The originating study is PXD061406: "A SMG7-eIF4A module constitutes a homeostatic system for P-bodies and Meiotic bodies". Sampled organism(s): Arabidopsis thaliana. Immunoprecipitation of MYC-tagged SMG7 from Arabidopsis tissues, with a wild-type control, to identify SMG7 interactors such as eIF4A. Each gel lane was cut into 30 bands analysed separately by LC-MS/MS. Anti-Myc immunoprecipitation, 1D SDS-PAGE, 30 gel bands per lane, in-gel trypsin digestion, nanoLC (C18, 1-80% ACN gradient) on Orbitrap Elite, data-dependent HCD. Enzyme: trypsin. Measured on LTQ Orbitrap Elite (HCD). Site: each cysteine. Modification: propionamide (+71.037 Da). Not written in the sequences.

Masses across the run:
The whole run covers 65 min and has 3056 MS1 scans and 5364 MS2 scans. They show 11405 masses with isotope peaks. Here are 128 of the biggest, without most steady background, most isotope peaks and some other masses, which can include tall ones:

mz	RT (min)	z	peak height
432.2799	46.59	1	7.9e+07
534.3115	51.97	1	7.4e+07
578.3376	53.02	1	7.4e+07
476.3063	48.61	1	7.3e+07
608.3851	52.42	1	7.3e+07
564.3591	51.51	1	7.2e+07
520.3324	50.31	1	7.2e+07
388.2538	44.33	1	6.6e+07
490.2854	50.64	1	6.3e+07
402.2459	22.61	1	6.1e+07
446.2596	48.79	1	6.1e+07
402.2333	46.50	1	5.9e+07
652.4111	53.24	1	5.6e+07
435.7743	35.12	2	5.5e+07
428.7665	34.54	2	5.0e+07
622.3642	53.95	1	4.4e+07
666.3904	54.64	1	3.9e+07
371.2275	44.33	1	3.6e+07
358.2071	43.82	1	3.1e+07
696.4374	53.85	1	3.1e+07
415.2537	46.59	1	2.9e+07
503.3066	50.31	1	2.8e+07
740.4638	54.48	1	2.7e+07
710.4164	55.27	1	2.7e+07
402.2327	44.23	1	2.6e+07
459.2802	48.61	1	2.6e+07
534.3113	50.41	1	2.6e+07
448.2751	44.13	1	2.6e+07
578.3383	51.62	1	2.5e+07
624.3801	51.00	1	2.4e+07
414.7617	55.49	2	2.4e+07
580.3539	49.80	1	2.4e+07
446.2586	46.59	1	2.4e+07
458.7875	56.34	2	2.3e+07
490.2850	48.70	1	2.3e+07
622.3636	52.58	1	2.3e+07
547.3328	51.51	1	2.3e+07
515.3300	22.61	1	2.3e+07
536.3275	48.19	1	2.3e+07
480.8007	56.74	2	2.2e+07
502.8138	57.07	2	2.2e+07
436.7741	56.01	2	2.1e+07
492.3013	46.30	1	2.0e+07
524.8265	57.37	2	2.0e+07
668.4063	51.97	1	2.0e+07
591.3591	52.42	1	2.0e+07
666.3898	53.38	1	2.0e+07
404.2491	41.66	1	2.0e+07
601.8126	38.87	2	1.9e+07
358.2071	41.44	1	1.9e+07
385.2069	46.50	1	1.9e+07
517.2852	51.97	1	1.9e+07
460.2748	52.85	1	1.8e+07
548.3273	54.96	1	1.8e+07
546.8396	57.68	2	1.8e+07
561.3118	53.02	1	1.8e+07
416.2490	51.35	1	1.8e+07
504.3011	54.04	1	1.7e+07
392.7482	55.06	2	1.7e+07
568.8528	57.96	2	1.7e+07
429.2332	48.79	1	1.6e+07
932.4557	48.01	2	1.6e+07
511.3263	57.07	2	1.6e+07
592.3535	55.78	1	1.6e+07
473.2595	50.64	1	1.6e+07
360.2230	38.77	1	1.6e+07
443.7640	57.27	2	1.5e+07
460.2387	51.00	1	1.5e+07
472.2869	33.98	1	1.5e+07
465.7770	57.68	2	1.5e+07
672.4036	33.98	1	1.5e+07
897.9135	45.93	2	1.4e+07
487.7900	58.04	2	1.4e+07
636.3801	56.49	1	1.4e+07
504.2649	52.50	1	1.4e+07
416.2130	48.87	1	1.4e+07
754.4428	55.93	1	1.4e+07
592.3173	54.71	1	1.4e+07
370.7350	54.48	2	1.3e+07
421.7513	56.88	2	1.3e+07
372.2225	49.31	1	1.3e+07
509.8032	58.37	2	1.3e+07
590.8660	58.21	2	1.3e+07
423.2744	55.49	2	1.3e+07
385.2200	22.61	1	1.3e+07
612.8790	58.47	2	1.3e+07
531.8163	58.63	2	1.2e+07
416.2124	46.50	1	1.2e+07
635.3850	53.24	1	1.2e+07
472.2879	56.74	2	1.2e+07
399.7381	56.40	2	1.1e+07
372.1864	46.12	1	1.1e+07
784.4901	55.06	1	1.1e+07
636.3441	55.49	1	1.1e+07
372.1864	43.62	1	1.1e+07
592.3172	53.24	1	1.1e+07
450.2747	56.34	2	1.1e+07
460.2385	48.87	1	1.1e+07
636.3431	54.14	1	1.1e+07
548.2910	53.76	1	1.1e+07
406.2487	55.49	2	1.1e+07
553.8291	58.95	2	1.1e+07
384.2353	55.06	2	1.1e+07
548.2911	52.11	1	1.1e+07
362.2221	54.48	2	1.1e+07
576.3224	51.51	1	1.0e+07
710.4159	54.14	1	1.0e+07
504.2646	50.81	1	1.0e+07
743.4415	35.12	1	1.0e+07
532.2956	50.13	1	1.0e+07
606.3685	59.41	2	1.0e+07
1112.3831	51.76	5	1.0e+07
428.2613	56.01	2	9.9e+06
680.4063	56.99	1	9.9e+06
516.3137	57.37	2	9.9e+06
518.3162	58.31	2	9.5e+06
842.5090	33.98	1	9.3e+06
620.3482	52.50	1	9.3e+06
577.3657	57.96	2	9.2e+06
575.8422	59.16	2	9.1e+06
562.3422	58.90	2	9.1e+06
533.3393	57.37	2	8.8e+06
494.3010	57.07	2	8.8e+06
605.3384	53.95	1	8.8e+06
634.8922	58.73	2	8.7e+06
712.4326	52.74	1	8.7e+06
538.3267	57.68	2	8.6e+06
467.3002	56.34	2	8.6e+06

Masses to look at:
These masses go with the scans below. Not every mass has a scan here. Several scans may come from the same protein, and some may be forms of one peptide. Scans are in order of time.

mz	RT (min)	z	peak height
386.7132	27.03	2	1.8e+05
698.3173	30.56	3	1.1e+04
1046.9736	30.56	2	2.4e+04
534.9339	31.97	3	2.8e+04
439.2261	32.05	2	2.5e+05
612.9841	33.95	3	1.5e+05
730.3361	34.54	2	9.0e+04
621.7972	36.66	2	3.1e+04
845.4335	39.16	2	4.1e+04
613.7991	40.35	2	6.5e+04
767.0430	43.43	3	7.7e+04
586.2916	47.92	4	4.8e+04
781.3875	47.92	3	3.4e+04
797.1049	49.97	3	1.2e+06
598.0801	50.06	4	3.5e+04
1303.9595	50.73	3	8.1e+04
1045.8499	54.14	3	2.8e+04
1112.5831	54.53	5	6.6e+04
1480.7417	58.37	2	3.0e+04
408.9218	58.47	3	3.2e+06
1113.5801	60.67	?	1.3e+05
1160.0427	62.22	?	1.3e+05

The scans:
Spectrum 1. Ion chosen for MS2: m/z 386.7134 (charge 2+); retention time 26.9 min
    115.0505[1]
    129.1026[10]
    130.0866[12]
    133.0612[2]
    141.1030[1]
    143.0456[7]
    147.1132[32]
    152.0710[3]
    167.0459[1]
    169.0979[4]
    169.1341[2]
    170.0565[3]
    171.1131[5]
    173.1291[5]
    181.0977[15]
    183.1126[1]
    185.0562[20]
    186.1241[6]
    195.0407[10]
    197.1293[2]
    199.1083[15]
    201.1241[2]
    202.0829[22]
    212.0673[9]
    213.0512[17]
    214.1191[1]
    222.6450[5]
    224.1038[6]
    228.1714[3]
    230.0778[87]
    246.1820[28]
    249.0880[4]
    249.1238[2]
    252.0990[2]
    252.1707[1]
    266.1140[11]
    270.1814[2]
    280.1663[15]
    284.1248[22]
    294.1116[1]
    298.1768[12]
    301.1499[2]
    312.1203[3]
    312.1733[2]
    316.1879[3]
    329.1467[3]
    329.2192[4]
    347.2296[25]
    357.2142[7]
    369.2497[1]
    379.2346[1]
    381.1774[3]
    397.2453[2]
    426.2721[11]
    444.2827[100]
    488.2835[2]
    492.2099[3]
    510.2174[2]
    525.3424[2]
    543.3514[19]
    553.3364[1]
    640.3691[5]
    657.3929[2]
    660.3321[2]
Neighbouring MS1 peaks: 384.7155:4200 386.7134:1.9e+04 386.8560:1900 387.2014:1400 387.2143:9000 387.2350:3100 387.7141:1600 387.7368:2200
Candidate: DNVPTVK (confidence 99%)
Protein: Magnesium-chelatase subunit ChlH, chloroplastic (CHLH, Q9FNB0)
Matched peaks:
147.1132	y1
246.1820	y2
347.2296	y3
444.2827	y4
222.6450	y4++
543.3514	y5
657.3929	y6
230.0778	b2
329.1467	b3
129.1026	y1-H2O
130.0866	y1-NH3
228.1714	y2-H2O
329.2192	y3-H2O
426.2721	y4-H2O
525.3424	y5-H2O
640.3691	y6-NH3
212.0673	b2-H2O
213.0512	b2-NH3
312.1203	b3-NH3
510.2174	b5-NH3
202.0829	a2
301.1499	a3
169.1341	internal VP-CO
171.1131	internal PT-CO
173.1291	internal TV-CO
181.0977	internal PT-H2O
183.1126	internal TV-H2O
186.1241	internal NV-CO
197.1293	internal VP
199.1083	internal PT
201.1241	internal TV
214.1191	internal NV
280.1663	internal VPT-H2O
298.1768	internal VPT
397.2453	internal VPTV

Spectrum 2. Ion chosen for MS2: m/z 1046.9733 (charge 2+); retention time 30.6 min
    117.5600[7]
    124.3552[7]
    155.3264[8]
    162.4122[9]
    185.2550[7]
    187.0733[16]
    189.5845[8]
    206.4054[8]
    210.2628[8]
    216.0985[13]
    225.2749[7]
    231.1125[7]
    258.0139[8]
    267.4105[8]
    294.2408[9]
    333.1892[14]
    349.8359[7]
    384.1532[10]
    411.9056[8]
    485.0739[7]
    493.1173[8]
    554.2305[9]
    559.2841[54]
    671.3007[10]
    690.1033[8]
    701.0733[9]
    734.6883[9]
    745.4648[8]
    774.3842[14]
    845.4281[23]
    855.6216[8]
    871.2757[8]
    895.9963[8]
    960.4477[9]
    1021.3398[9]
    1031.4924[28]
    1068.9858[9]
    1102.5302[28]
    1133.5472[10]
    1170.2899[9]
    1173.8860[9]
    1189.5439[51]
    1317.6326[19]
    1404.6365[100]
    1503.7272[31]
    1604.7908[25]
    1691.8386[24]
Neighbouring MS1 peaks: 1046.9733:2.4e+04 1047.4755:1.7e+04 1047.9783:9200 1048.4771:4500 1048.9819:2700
Candidate: DASQSTVSQSAADASQPEASR (confidence 99%)
Protein: SWI/SNF complex subunit SWI3D (SWI3D, Q8VY05)
Matched peaks:
333.1892	y3
559.2841	y5
774.3842	y7
845.4281	y8
960.4477	y9
1031.4924	y10
1102.5302	y11
1189.5439	y12
1317.6326	y13
1404.6365	y14
1503.7272	y15
1604.7908	y16
187.0733	b2
384.1532	b4-H2O
671.3007	b7-H2O
216.0985	internal SQ

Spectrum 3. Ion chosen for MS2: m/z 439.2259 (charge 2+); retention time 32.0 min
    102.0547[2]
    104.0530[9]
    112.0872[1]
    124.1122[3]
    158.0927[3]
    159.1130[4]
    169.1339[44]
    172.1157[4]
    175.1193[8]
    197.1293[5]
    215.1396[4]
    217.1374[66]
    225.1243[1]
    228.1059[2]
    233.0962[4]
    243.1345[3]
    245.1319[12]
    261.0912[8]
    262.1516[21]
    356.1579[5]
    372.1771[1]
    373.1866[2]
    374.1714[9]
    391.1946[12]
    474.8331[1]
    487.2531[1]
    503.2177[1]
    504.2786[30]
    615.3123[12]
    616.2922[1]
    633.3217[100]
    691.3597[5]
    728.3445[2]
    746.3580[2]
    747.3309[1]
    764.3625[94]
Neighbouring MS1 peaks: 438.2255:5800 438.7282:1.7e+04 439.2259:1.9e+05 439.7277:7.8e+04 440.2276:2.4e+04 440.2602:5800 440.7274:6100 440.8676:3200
Candidate: IMEIESR (confidence 99%)
Protein: Magnesium-chelatase subunit ChlH, chloroplastic (CHLH, Q9FNB0)
Matched peaks:
175.1193	y1
262.1516	y2
391.1946	y3
504.2786	y4
633.3217	y5
764.3625	y6
245.1319	b2
374.1714	b3
158.0927	y1-NH3
373.1866	y3-H2O
615.3123	y5-H2O
746.3580	y6-H2O
747.3309	y6-NH3
217.1374	a2
215.1396	internal EI-CO
225.1243	internal EI-H2O
233.0962	internal ME-CO
243.1345	internal EI
261.0912	internal ME
372.1771	internal EIE
503.2177	internal MEIE
102.0547	imm. E
104.0530	imm. M
112.0872	imm. R-NH3

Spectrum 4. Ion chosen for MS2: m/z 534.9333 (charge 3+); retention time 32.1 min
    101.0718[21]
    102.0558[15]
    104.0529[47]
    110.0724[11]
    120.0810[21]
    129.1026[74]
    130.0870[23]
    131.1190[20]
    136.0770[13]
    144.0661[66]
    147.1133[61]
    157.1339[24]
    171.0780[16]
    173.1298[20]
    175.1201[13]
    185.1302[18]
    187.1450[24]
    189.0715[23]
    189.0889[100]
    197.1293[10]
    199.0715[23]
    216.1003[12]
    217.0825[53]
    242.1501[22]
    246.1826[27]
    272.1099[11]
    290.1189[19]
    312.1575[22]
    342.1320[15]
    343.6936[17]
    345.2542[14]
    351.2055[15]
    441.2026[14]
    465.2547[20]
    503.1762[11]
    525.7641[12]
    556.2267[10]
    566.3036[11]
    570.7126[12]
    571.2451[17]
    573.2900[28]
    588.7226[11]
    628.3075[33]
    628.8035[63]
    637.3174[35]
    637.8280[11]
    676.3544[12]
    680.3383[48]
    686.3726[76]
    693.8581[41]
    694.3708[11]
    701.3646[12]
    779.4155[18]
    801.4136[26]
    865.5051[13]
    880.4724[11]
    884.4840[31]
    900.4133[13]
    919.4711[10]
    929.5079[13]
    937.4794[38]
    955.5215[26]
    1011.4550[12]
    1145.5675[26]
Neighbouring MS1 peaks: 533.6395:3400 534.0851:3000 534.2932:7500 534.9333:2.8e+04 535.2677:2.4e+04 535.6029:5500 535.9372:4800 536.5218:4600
Candidate: DTLQSEKDPEDVVK (confidence 99%)
Protein: SWI/SNF complex subunit SWI3D (SWI3D, Q8VY05)
Matched peaks:
147.1133	y1
246.1826	y2
345.2542	y3
173.1298	y3++
686.3726	y6
343.6936	y6++
801.4136	y7
929.5079	y8
465.2547	y8++
1145.5675	y10
573.2900	y10++
637.3174	y11++
693.8581	y12++
217.0825	b2
129.1026	y1-H2O
130.0870	y1-NH3
628.3075	y11-H2O++
628.8035	y11-NH3++
199.0715	b2-H2O
312.1575	b3-H2O
441.2026	b4-NH3
189.0889	a2
216.1003	internal QS
242.1501	internal LQ
342.1320	internal DPE
101.0718	imm. Q
102.0558	imm. E

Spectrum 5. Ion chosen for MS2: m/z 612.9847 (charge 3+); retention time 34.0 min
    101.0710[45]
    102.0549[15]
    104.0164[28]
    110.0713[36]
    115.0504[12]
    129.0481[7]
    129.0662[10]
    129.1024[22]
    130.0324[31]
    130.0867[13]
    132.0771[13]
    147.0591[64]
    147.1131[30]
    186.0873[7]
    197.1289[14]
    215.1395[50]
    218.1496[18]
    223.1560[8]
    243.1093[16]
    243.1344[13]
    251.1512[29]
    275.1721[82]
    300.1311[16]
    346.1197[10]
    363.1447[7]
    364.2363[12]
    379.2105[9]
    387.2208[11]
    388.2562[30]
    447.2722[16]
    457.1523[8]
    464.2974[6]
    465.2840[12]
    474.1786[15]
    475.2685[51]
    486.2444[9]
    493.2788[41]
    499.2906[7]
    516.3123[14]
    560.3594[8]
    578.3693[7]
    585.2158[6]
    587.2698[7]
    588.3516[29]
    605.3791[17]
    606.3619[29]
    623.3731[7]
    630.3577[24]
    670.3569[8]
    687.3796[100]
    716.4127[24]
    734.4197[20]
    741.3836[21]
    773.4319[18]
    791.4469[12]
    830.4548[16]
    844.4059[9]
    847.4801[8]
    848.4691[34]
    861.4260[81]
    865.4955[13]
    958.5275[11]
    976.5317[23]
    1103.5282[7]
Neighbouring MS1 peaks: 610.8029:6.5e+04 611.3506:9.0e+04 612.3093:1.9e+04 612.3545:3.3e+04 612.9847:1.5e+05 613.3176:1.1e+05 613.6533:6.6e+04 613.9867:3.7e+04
Candidate: EILHIQGGQCGNQIGAK (confidence 99%)
Protein: Tubulin beta-3 chain (TUBB3, Q9ASR0) (or a close relative)
Matched peaks:
147.1131	y1
218.1496	y2
275.1721	y3
388.2562	y4
516.3123	y5
630.3577	y6
687.3796	y7
861.4260	y8
1103.5282	y11
243.1344	b2
493.2788	b4
606.3619	b5
734.4197	b6
791.4469	b7
848.4691	b8
976.5317	b9
129.1024	y1-H2O
130.0867	y1-NH3
499.2906	y5-NH3
670.3569	y7-NH3
844.4059	y8-NH3
475.2685	b4-H2O
588.3516	b5-H2O
716.4127	b6-H2O
773.4319	b7-H2O
387.2208	b7-H2O++
830.4548	b8-H2O
102.0549	a1
215.1395	a2
465.2840	a4
578.3693	a5
115.0504	internal GG
129.0662	internal GA
186.0873	internal QG
223.1560	internal LH-CO
243.1093	internal NQ
251.1512	internal LH
300.1311	internal GNQ
346.1197	internal CGN
364.2363	internal ILH
379.2105	internal HIQ
474.1786	internal QCGN
101.0710	imm. Q
110.0713	imm. H

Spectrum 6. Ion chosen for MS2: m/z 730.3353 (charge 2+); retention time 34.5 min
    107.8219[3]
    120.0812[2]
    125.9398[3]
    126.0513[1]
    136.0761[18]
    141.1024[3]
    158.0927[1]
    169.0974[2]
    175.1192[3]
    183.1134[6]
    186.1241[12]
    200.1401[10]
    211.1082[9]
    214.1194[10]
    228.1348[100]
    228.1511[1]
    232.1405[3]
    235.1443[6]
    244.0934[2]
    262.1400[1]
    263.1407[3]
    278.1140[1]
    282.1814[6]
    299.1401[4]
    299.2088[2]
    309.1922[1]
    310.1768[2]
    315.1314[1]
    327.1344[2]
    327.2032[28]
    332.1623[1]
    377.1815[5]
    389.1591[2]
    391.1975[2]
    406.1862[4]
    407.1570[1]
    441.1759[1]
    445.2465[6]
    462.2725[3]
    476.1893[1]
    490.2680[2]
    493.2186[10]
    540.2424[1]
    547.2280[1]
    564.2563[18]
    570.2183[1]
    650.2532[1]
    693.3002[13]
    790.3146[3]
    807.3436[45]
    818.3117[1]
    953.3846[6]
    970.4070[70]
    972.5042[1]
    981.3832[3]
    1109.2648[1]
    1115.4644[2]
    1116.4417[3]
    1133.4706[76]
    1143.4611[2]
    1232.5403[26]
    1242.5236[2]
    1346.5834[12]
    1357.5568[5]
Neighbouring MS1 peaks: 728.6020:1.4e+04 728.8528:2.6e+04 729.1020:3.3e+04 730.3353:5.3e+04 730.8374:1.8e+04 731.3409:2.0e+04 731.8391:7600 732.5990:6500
Candidate: INVYYNEASCGR (confidence 99%)
Protein: Tubulin beta-3 chain (TUBB3, Q9ASR0)
Matched peaks:
175.1192	y1
232.1405	y2
406.1862	y3
493.2186	y4
564.2563	y5
693.3002	y6
807.3436	y7
970.4070	y8
1133.4706	y9
1232.5403	y10
1346.5834	y11
228.1348	b2
327.2032	b3
490.2680	b4
158.0927	y1-NH3
389.1591	y3-NH3
476.1893	y4-NH3
547.2280	y5-NH3
790.3146	y7-NH3
953.3846	y8-NH3
1115.4644	y9-H2O
1116.4417	y9-NH3
211.1082	b2-NH3
309.1922	b3-H2O
310.1768	b3-NH3
200.1401	a2
299.2088	a3
462.2725	a4
186.1241	internal NV-CO
214.1194	internal NV
235.1443	internal VY-CO
244.0934	internal NE
263.1407	internal VY
278.1140	internal YN
299.1401	internal YY-CO
315.1314	internal NEA
327.1344	internal YY
377.1815	internal NVY
407.1570	internal YNE
441.1759	internal YYN
540.2424	internal NVYY
570.2183	internal YYNE
136.0761	imm. Y

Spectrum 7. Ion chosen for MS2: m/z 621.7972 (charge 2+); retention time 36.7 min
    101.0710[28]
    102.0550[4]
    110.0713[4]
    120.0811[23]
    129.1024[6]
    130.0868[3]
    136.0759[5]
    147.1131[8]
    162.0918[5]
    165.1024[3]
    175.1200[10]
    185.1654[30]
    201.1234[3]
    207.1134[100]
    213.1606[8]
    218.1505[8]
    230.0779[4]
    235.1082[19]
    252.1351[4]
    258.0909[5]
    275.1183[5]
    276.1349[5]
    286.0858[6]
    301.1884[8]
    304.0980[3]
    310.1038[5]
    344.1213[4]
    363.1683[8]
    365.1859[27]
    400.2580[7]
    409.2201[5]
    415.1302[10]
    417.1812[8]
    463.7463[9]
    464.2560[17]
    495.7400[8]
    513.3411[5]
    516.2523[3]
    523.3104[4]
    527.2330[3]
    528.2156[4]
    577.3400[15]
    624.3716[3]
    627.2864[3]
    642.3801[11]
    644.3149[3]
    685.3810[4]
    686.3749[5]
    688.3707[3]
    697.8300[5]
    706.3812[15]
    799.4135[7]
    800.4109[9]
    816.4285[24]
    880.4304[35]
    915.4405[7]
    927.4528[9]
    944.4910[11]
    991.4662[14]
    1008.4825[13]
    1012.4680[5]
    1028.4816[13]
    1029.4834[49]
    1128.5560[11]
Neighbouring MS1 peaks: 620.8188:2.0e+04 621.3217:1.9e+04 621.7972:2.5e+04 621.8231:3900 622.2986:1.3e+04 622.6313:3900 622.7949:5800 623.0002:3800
Candidate: SFQCELVM[Oxidation]AK (confidence 99%)
Protein: Ribulose bisphosphate carboxylase/oxygenase activase, chloroplastic (RCA, P10896)
Matched peaks:
147.1131	y1
218.1505	y2
365.1859	y3
464.2560	y4
577.3400	y5
706.3812	y6
880.4304	y7
1008.4825	y8
235.1082	b2
363.1683	b3
129.1024	y1-H2O
130.0868	y1-NH3
201.1234	y2-NH3
301.1884	y3-CH4SO
400.2580	y4-CH4SO
513.3411	y5-CH4SO
642.3801	y6-CH4SO
688.3707	y6-H2O
816.4285	y7-CH4SO
944.4910	y8-CH4SO
991.4662	y8-NH3
495.7400	y8-H2O++
207.1134	a2
185.1654	internal LV-CO
213.1606	internal LV
276.1349	internal FQ
286.0858	internal CE-H2O
304.0980	internal CE
417.1812	internal CEL
516.2523	internal CELV
101.0710	imm. Q
102.0550	imm. E
120.0811	imm. F

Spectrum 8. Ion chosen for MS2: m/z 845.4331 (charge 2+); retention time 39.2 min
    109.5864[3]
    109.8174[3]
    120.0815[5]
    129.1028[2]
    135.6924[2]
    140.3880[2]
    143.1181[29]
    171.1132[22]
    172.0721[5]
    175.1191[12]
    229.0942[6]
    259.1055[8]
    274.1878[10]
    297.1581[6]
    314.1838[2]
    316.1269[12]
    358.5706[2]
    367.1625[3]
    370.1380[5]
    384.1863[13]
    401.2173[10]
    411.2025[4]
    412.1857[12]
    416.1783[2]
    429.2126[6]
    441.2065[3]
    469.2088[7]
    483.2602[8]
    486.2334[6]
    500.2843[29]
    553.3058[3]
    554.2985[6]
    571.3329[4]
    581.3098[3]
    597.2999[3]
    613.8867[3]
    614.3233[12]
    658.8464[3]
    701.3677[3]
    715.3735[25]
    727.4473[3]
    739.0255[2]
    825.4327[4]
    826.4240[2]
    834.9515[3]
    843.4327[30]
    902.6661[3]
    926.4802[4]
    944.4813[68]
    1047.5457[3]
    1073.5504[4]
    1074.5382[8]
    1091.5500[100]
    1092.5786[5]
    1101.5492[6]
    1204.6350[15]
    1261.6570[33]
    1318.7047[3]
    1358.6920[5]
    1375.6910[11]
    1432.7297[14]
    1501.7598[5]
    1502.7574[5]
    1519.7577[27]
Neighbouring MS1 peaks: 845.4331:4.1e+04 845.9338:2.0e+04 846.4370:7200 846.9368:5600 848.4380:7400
Candidate: AVSGNGLFTQTNPEVR (confidence 99%)
Protein: Magnesium-chelatase subunit ChlH, chloroplastic (CHLH, Q9FNB0)
Matched peaks:
175.1191	y1
274.1878	y2
500.2843	y4
614.3233	y5
715.3735	y6
843.4327	y7
944.4813	y8
1091.5500	y9
1204.6350	y10
1261.6570	y11
1375.6910	y12
1432.7297	y13
1519.7577	y14
171.1132	b2
429.2126	b5
486.2334	b6
483.2602	y4-NH3
597.2999	y5-NH3
297.1581	b4-H2O
411.2025	b5-H2O
412.1857	b5-NH3
469.2088	b6-NH3
581.3098	b7-H2O
143.1181	a2
401.2173	a5
172.0721	internal GN
229.0942	internal GNG
259.1055	internal SGN
316.1269	internal SGNG
441.2065	internal QTNP
120.0815	imm. F

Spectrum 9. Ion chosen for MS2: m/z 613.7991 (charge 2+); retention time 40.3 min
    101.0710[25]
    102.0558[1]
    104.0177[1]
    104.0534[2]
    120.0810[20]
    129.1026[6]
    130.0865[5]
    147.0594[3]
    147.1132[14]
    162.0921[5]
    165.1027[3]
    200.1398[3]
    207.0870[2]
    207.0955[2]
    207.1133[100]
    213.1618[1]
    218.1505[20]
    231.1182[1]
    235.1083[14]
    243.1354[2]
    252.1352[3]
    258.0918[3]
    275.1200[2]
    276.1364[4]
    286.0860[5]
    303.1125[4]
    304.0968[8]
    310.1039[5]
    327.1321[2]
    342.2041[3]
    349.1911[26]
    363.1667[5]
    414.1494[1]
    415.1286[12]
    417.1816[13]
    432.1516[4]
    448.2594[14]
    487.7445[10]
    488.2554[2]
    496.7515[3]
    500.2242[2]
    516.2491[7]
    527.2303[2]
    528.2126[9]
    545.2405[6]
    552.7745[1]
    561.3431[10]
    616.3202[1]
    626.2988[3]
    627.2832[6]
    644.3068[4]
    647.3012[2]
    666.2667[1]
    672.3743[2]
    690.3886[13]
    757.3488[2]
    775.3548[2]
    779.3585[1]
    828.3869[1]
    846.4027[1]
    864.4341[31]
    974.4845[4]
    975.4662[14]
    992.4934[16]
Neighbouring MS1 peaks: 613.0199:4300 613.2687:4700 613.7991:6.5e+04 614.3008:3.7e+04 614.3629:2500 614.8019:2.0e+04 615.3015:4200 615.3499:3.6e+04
Relative to scan 7, the neutral mass is about 16.00 Da lighter. The peaks in common include that scan's b2, b3, y1 and y2. Shifted by that mass: scan 7's y3 to 349.1911, y4 to 448.2594, y5 to 561.3431, y6 to 690.3886, y7 to 864.4341.
Candidate: SFQCELVMAK (confidence 99%)
Protein: Ribulose bisphosphate carboxylase/oxygenase activase, chloroplastic (RCA, P10896)
Matched peaks:
147.1132	y1
218.1505	y2
349.1911	y3
448.2594	y4
561.3431	y5
690.3886	y6
864.4341	y7
992.4934	y8
496.7515	y8++
235.1083	b2
363.1667	b3
129.1026	y1-H2O
130.0865	y1-NH3
200.1398	y2-H2O
672.3743	y6-H2O
974.4845	y8-H2O
975.4662	y8-NH3
487.7445	y8-H2O++
207.1133	a2
213.1618	internal LV
231.1182	internal VM
243.1354	internal EL
275.1200	internal QC-CO
276.1364	internal FQ
286.0860	internal CE-H2O
303.1125	internal QC
304.0968	internal CE
342.2041	internal ELV
417.1816	internal CEL
516.2491	internal CELV
545.2405	internal QCEL
101.0710	imm. Q
102.0558	imm. E
104.0534	imm. M
120.0810	imm. F

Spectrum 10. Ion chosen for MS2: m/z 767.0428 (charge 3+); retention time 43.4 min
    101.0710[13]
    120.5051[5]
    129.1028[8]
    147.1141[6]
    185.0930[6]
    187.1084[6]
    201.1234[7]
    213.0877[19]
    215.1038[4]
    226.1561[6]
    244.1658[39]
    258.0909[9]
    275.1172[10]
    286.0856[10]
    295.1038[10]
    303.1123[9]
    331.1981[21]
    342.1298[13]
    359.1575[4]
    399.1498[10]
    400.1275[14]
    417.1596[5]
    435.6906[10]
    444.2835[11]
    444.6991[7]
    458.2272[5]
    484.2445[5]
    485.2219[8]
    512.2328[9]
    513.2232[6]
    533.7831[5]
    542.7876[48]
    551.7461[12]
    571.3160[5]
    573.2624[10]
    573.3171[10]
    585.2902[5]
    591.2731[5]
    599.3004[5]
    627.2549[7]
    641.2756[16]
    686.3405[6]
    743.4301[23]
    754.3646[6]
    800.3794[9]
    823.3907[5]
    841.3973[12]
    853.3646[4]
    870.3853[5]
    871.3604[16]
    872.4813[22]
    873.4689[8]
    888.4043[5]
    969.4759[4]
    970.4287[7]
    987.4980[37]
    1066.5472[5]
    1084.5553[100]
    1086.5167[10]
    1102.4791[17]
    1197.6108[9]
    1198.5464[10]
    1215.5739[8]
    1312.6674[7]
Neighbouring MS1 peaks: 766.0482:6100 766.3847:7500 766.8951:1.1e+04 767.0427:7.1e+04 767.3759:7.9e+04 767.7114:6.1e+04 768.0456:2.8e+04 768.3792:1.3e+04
Candidate: QCNLDKDVDLPDEGLELSPK (confidence 99%)
Protein: Magnesium-chelatase subunit ChlH, chloroplastic (CHLH, Q9FNB0)
Matched peaks:
147.1141	y1
244.1658	y2
331.1981	y3
444.2835	y4
573.3171	y5
743.4301	y7
872.4813	y8
987.4980	y9
1084.5553	y10
542.7876	y10++
1312.6674	y12
303.1123	b2
417.1596	b3
888.4043	b7
444.6991	b7++
1102.4791	b9
551.7461	b9++
1215.5739	b10
129.1028	y1-H2O
226.1561	y2-H2O
969.4759	y9-H2O
1066.5472	y10-H2O
533.7831	y10-H2O++
286.0856	b2-NH3
399.1498	b3-H2O
400.1275	b3-NH3
512.2328	b4-H2O
627.2549	b5-H2O
870.3853	b7-H2O
871.3604	b7-NH3
435.6906	b7-H2O++
970.4287	b8-NH3
485.2219	b8-H2O++
1198.5464	b10-NH3
101.0710	a1
275.1172	a2
185.0930	internal SP
187.1084	internal DV-CO
201.1234	internal LS
213.0877	internal PD
215.1038	internal DV
342.1298	internal PDE
359.1575	internal DKD
458.2272	internal DKDV
641.2756	internal PDEGLE

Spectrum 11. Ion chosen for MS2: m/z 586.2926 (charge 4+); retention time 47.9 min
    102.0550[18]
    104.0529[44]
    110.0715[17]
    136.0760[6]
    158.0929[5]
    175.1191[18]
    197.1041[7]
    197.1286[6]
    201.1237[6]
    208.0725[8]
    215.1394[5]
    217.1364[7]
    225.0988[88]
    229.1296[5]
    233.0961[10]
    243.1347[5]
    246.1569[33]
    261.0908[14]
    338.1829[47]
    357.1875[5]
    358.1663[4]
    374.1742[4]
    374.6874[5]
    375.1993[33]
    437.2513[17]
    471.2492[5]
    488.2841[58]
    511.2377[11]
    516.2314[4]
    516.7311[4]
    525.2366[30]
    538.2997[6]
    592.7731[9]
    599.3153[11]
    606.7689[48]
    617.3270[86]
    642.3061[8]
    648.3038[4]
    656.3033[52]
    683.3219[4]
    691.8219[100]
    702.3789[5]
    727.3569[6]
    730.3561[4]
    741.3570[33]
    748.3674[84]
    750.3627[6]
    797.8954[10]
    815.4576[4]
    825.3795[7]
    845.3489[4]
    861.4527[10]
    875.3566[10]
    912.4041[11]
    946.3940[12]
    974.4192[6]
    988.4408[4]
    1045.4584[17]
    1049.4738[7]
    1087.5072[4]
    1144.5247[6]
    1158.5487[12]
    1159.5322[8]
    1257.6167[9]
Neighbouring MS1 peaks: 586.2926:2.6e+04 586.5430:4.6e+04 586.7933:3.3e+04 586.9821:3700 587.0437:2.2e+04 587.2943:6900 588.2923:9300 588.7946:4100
Candidate: SHIVTGDDSHYVAVIMELEAR (confidence 99%)
Protein: Magnesium-chelatase subunit ChlH, chloroplastic (CHLH, Q9FNB0)
Matched peaks:
175.1191	y1
246.1569	y2
375.1993	y3
488.2841	y4
617.3270	y5
748.3674	y6
374.6874	y6++
861.4527	y7
225.0988	b2
338.1829	b3
437.2513	b4
538.2997	b5
825.3795	b8
912.4041	b9
1049.4738	b10
525.2366	b10++
606.7689	b11++
656.3033	b12++
691.8219	b13++
741.3570	b14++
797.8954	b15++
158.0929	y1-NH3
229.1296	y2-NH3
357.1875	y3-H2O
599.3153	y5-H2O
730.3561	y6-H2O
516.2314	b10-H2O++
197.1041	a2
201.1237	internal VT
215.1394	internal EL-CO
233.0961	internal ME-CO
243.1347	internal EL
261.0908	internal ME
374.1742	internal IME
102.0550	imm. E
104.0529	imm. M
110.0715	imm. H
136.0760	imm. Y
516.7311	b10-H2O++ isotope

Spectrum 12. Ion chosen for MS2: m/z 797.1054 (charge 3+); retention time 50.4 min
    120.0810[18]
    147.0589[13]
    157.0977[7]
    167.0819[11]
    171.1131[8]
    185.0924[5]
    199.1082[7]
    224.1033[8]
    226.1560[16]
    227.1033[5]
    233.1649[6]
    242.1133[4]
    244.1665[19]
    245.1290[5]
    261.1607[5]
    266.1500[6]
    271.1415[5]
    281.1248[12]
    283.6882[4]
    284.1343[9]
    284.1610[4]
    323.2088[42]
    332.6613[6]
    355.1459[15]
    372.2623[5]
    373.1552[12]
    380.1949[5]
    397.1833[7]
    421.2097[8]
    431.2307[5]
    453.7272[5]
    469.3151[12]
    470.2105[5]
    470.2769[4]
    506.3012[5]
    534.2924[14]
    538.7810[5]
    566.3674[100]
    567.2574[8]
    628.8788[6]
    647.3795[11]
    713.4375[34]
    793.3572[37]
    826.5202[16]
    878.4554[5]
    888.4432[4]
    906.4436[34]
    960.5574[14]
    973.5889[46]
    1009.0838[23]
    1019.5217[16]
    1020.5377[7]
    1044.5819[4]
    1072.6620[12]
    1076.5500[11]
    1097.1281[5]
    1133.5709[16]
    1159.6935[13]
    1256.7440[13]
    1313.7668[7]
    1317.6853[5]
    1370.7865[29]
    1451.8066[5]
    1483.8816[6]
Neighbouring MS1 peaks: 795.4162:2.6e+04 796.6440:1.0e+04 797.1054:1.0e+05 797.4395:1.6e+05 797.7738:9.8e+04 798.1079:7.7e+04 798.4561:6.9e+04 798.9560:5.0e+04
Candidate: PTCPPPELLGGPSVFIFPPKPK (confidence 99%)
Matched peaks:
244.1665	y2
372.2623	y3
469.3151	y4
566.3674	y5
283.6882	y5++
713.4375	y6
826.5202	y7
973.5889	y8
1072.6620	y9
1159.6935	y10
1256.7440	y11
628.8788	y11++
1313.7668	y12
1370.7865	y13
1483.8816	y14
960.5574	y18++
1009.0838	y19++
199.1082	b2
373.1552	b3
470.2105	b4
567.2574	b5
793.3572	b7
906.4436	b8
1019.5217	b9
1076.5500	b10
1133.5709	b11
226.1560	y2-H2O
355.1459	b3-H2O
171.1131	a2
157.0977	internal PS-CO
167.0819	internal PS-H2O
185.0924	internal PS
224.1033	internal GPS-H2O
227.1033	internal PE
233.1649	internal FI-CO
242.1133	internal GPS
245.1290	internal FP
261.1607	internal FI
266.1500	internal PSV-H2O
284.1610	internal PSV
323.2088	internal PPK
421.2097	internal PPPE
431.2307	internal PSVF
470.2769	internal FPPK
534.2924	internal PPPEL
647.3795	internal PPPELL
120.0810	imm. F

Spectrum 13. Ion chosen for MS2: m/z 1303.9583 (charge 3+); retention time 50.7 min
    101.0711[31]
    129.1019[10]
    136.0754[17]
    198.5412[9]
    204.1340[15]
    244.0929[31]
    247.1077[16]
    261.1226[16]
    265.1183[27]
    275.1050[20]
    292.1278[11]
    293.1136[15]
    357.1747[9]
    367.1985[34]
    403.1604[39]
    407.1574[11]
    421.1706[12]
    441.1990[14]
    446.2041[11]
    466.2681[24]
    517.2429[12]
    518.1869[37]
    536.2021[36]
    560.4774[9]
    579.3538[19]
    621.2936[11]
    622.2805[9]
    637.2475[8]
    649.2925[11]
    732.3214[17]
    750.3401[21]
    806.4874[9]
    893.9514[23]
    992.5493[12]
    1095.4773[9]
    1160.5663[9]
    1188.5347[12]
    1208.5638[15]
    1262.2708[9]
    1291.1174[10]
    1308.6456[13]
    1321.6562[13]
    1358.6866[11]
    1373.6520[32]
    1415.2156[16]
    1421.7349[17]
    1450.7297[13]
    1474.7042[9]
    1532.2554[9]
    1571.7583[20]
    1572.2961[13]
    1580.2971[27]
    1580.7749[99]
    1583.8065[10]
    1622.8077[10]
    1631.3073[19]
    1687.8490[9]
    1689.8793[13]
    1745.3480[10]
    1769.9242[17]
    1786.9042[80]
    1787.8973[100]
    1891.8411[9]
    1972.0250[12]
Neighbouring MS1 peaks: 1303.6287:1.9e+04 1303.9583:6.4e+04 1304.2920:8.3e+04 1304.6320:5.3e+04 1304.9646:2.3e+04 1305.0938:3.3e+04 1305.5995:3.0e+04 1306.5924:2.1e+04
Candidate: EYQDLTPYAN[Deamidated]ALEENWGKPPGNLNSDGENLLVYGK (confidence 65%) / EYQDLTPYANALEEN[Deamidated]WGKPPGNLNSDGENLLVYGK (confidence 30%)
The site of the modification is ambiguous.
Protein: Magnesium-chelatase subunit ChlH, chloroplastic (CHLH, Q9FNB0)
Matched peaks (best match):
204.1340	y2
367.1985	y3
466.2681	y4
579.3538	y5
806.4874	y7
992.5493	y9
1308.6456	y12
1421.7349	y13
1689.8793	y16
1786.9042	y17
893.9514	y17++
1972.0250	y19
1415.2156	y26++
1450.7297	y27++
1532.2554	y28++
1580.7749	y29++
1631.3073	y30++
1687.8490	y31++
1745.3480	y32++
293.1136	b2
421.1706	b3
536.2021	b4
649.2925	b5
750.3401	b6
129.1019	y1-H2O
1571.7583	y29-H2O++
1622.8077	y30-NH3++
275.1050	b2-H2O
403.1604	b3-H2O
518.1869	b4-H2O
732.3214	b6-H2O
265.1183	a2
621.2936	a5
244.0929	internal QD
261.1226	internal PY
407.1574	internal YQD
101.0711	imm. Q
136.0754	imm. Y
1787.8973	y17 isotope

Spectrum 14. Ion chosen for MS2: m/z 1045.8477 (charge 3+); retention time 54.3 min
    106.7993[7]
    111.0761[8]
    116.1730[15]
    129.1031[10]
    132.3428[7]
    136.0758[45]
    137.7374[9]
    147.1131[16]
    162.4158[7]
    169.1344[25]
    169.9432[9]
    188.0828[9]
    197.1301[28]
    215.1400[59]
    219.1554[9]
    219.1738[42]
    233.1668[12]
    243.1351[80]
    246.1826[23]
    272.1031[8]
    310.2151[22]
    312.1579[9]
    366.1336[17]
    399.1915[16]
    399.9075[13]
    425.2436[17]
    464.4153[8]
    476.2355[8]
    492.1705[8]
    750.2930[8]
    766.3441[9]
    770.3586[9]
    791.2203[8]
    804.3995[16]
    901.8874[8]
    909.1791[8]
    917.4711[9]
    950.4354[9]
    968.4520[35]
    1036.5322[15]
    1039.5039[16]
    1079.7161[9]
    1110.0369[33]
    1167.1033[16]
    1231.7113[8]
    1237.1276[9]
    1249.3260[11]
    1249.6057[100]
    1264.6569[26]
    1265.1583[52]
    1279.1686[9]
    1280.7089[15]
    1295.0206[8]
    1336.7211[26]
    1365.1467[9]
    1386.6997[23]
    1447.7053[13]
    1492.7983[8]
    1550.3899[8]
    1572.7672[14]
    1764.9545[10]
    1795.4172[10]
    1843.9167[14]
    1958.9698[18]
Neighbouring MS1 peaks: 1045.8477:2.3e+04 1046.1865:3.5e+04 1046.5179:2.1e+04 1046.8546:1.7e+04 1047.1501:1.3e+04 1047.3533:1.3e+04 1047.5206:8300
Candidate: IEYSDPVLFLDTGIWHPLAPTMYDDVK (confidence 99%)
Protein: Magnesium-chelatase subunit ChlH, chloroplastic (CHLH, Q9FNB0)
Matched peaks:
147.1131	y1
246.1826	y2
476.2355	y4
770.3586	y6
968.4520	y8
1039.5039	y9
1249.6057	y11
1386.6997	y12
1572.7672	y13
1843.9167	y16
1958.9698	y17
1036.5322	y18++
1110.0369	y19++
1264.6569	y22++
243.1351	b2
917.4711	b8
129.1031	y1-H2O
950.4354	y8-H2O
215.1400	a2
169.1344	internal PV-CO
197.1301	internal PV
310.2151	internal PVL
312.1579	internal DPV
366.1336	internal YSD
399.1915	internal SDPV
425.2436	internal DPVL
136.0758	imm. Y
1265.1583	y22++ isotope

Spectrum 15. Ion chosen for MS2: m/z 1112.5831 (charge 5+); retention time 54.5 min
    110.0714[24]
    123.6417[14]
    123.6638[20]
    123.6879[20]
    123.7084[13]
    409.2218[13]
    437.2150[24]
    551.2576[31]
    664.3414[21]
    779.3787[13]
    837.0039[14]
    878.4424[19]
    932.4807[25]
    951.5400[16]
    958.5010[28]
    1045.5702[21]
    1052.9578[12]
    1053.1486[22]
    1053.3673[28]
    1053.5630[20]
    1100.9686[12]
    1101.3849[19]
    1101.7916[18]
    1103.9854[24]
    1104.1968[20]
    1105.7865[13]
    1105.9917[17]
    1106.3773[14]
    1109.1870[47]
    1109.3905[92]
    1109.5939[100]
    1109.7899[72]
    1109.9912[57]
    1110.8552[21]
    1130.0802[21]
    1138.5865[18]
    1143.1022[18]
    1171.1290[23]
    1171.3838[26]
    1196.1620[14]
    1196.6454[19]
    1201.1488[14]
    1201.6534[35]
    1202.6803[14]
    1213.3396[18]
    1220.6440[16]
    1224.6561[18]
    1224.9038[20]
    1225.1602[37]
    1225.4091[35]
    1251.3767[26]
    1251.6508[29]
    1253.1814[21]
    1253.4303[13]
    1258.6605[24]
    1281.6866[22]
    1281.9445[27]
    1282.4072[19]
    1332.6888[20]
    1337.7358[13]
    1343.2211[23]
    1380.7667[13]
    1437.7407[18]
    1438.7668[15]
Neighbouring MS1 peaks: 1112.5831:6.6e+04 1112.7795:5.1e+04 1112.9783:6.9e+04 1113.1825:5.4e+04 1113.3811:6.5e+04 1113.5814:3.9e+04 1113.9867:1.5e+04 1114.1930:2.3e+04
Candidate: unknown

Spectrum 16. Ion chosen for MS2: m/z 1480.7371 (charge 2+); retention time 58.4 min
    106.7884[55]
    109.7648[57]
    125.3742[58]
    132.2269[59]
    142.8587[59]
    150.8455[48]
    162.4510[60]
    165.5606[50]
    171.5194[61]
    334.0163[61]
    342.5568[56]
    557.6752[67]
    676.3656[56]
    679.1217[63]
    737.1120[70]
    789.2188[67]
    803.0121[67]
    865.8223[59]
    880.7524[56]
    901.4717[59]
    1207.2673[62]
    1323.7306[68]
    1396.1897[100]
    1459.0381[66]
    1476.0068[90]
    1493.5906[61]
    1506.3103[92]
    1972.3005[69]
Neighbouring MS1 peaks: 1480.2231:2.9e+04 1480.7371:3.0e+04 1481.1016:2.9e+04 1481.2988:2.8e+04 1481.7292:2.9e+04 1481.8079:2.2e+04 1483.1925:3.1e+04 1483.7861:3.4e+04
Candidate: unassigned

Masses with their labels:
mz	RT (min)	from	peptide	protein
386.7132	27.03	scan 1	DNVPTVK	CHLH
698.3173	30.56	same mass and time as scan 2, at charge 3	DASQSTVSQSAADASQPEASR	SWI3D
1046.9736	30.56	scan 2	DASQSTVSQSAADASQPEASR	SWI3D
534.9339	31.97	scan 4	DTLQSEKDPEDVVK	SWI3D
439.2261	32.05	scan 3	IMEIESR	CHLH
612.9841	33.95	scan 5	EILHIQGGQCGNQIGAK	TUBB3 (or a close relative)
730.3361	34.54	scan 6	INVYYNEASCGR	TUBB3
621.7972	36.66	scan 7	SFQCELVM[Oxidation]AK	RCA
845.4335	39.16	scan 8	AVSGNGLFTQTNPEVR	CHLH
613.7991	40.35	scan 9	SFQCELVMAK	RCA
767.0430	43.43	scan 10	QCNLDKDVDLPDEGLELSPK	CHLH
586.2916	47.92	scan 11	SHIVTGDDSHYVAVIMELEAR	CHLH
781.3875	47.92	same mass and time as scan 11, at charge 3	SHIVTGDDSHYVAVIMELEAR	CHLH
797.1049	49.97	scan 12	PTCPPPELLGGPSVFIFPPKPK	-
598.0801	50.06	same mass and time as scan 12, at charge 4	PTCPPPELLGGPSVFIFPPKPK	-
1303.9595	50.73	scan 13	EYQDLTPYAN[Deamidated]ALEENWGKPPGNLNSDGENLLVYGK (site uncertain)	CHLH
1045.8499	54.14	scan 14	IEYSDPVLFLDTGIWHPLAPTMYDDVK	CHLH
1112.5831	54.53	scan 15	no label	-
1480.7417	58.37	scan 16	no label	-
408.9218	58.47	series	probably a PEG-type polymer or detergent, one of a series with steps of C2H4O	-
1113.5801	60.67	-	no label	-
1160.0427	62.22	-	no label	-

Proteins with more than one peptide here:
- Scans 1, 3, 8, 10, 11, 13 and 14: 7 peptides of Magnesium-chelatase subunit ChlH, chloroplastic (CHLH, Q9FNB0). These scans cover residues 50-65, 73-79, 274-300, 331-351, 578-612, 768-787 and 800-806 of its 1381 residues.
- Scans 2 and 4: 2 peptides of SWI/SNF complex subunit SWI3D (SWI3D, Q8VY05). These scans cover residues 724-744 and 750-763 of its 985 residues.
- Scans 5 and 6: 2 peptides of Tubulin beta-3 chain (TUBB3, Q9ASR0). These scans cover residues 3-19 and 47-58 of its 450 residues. 1 of the peptides could also come from a close relative.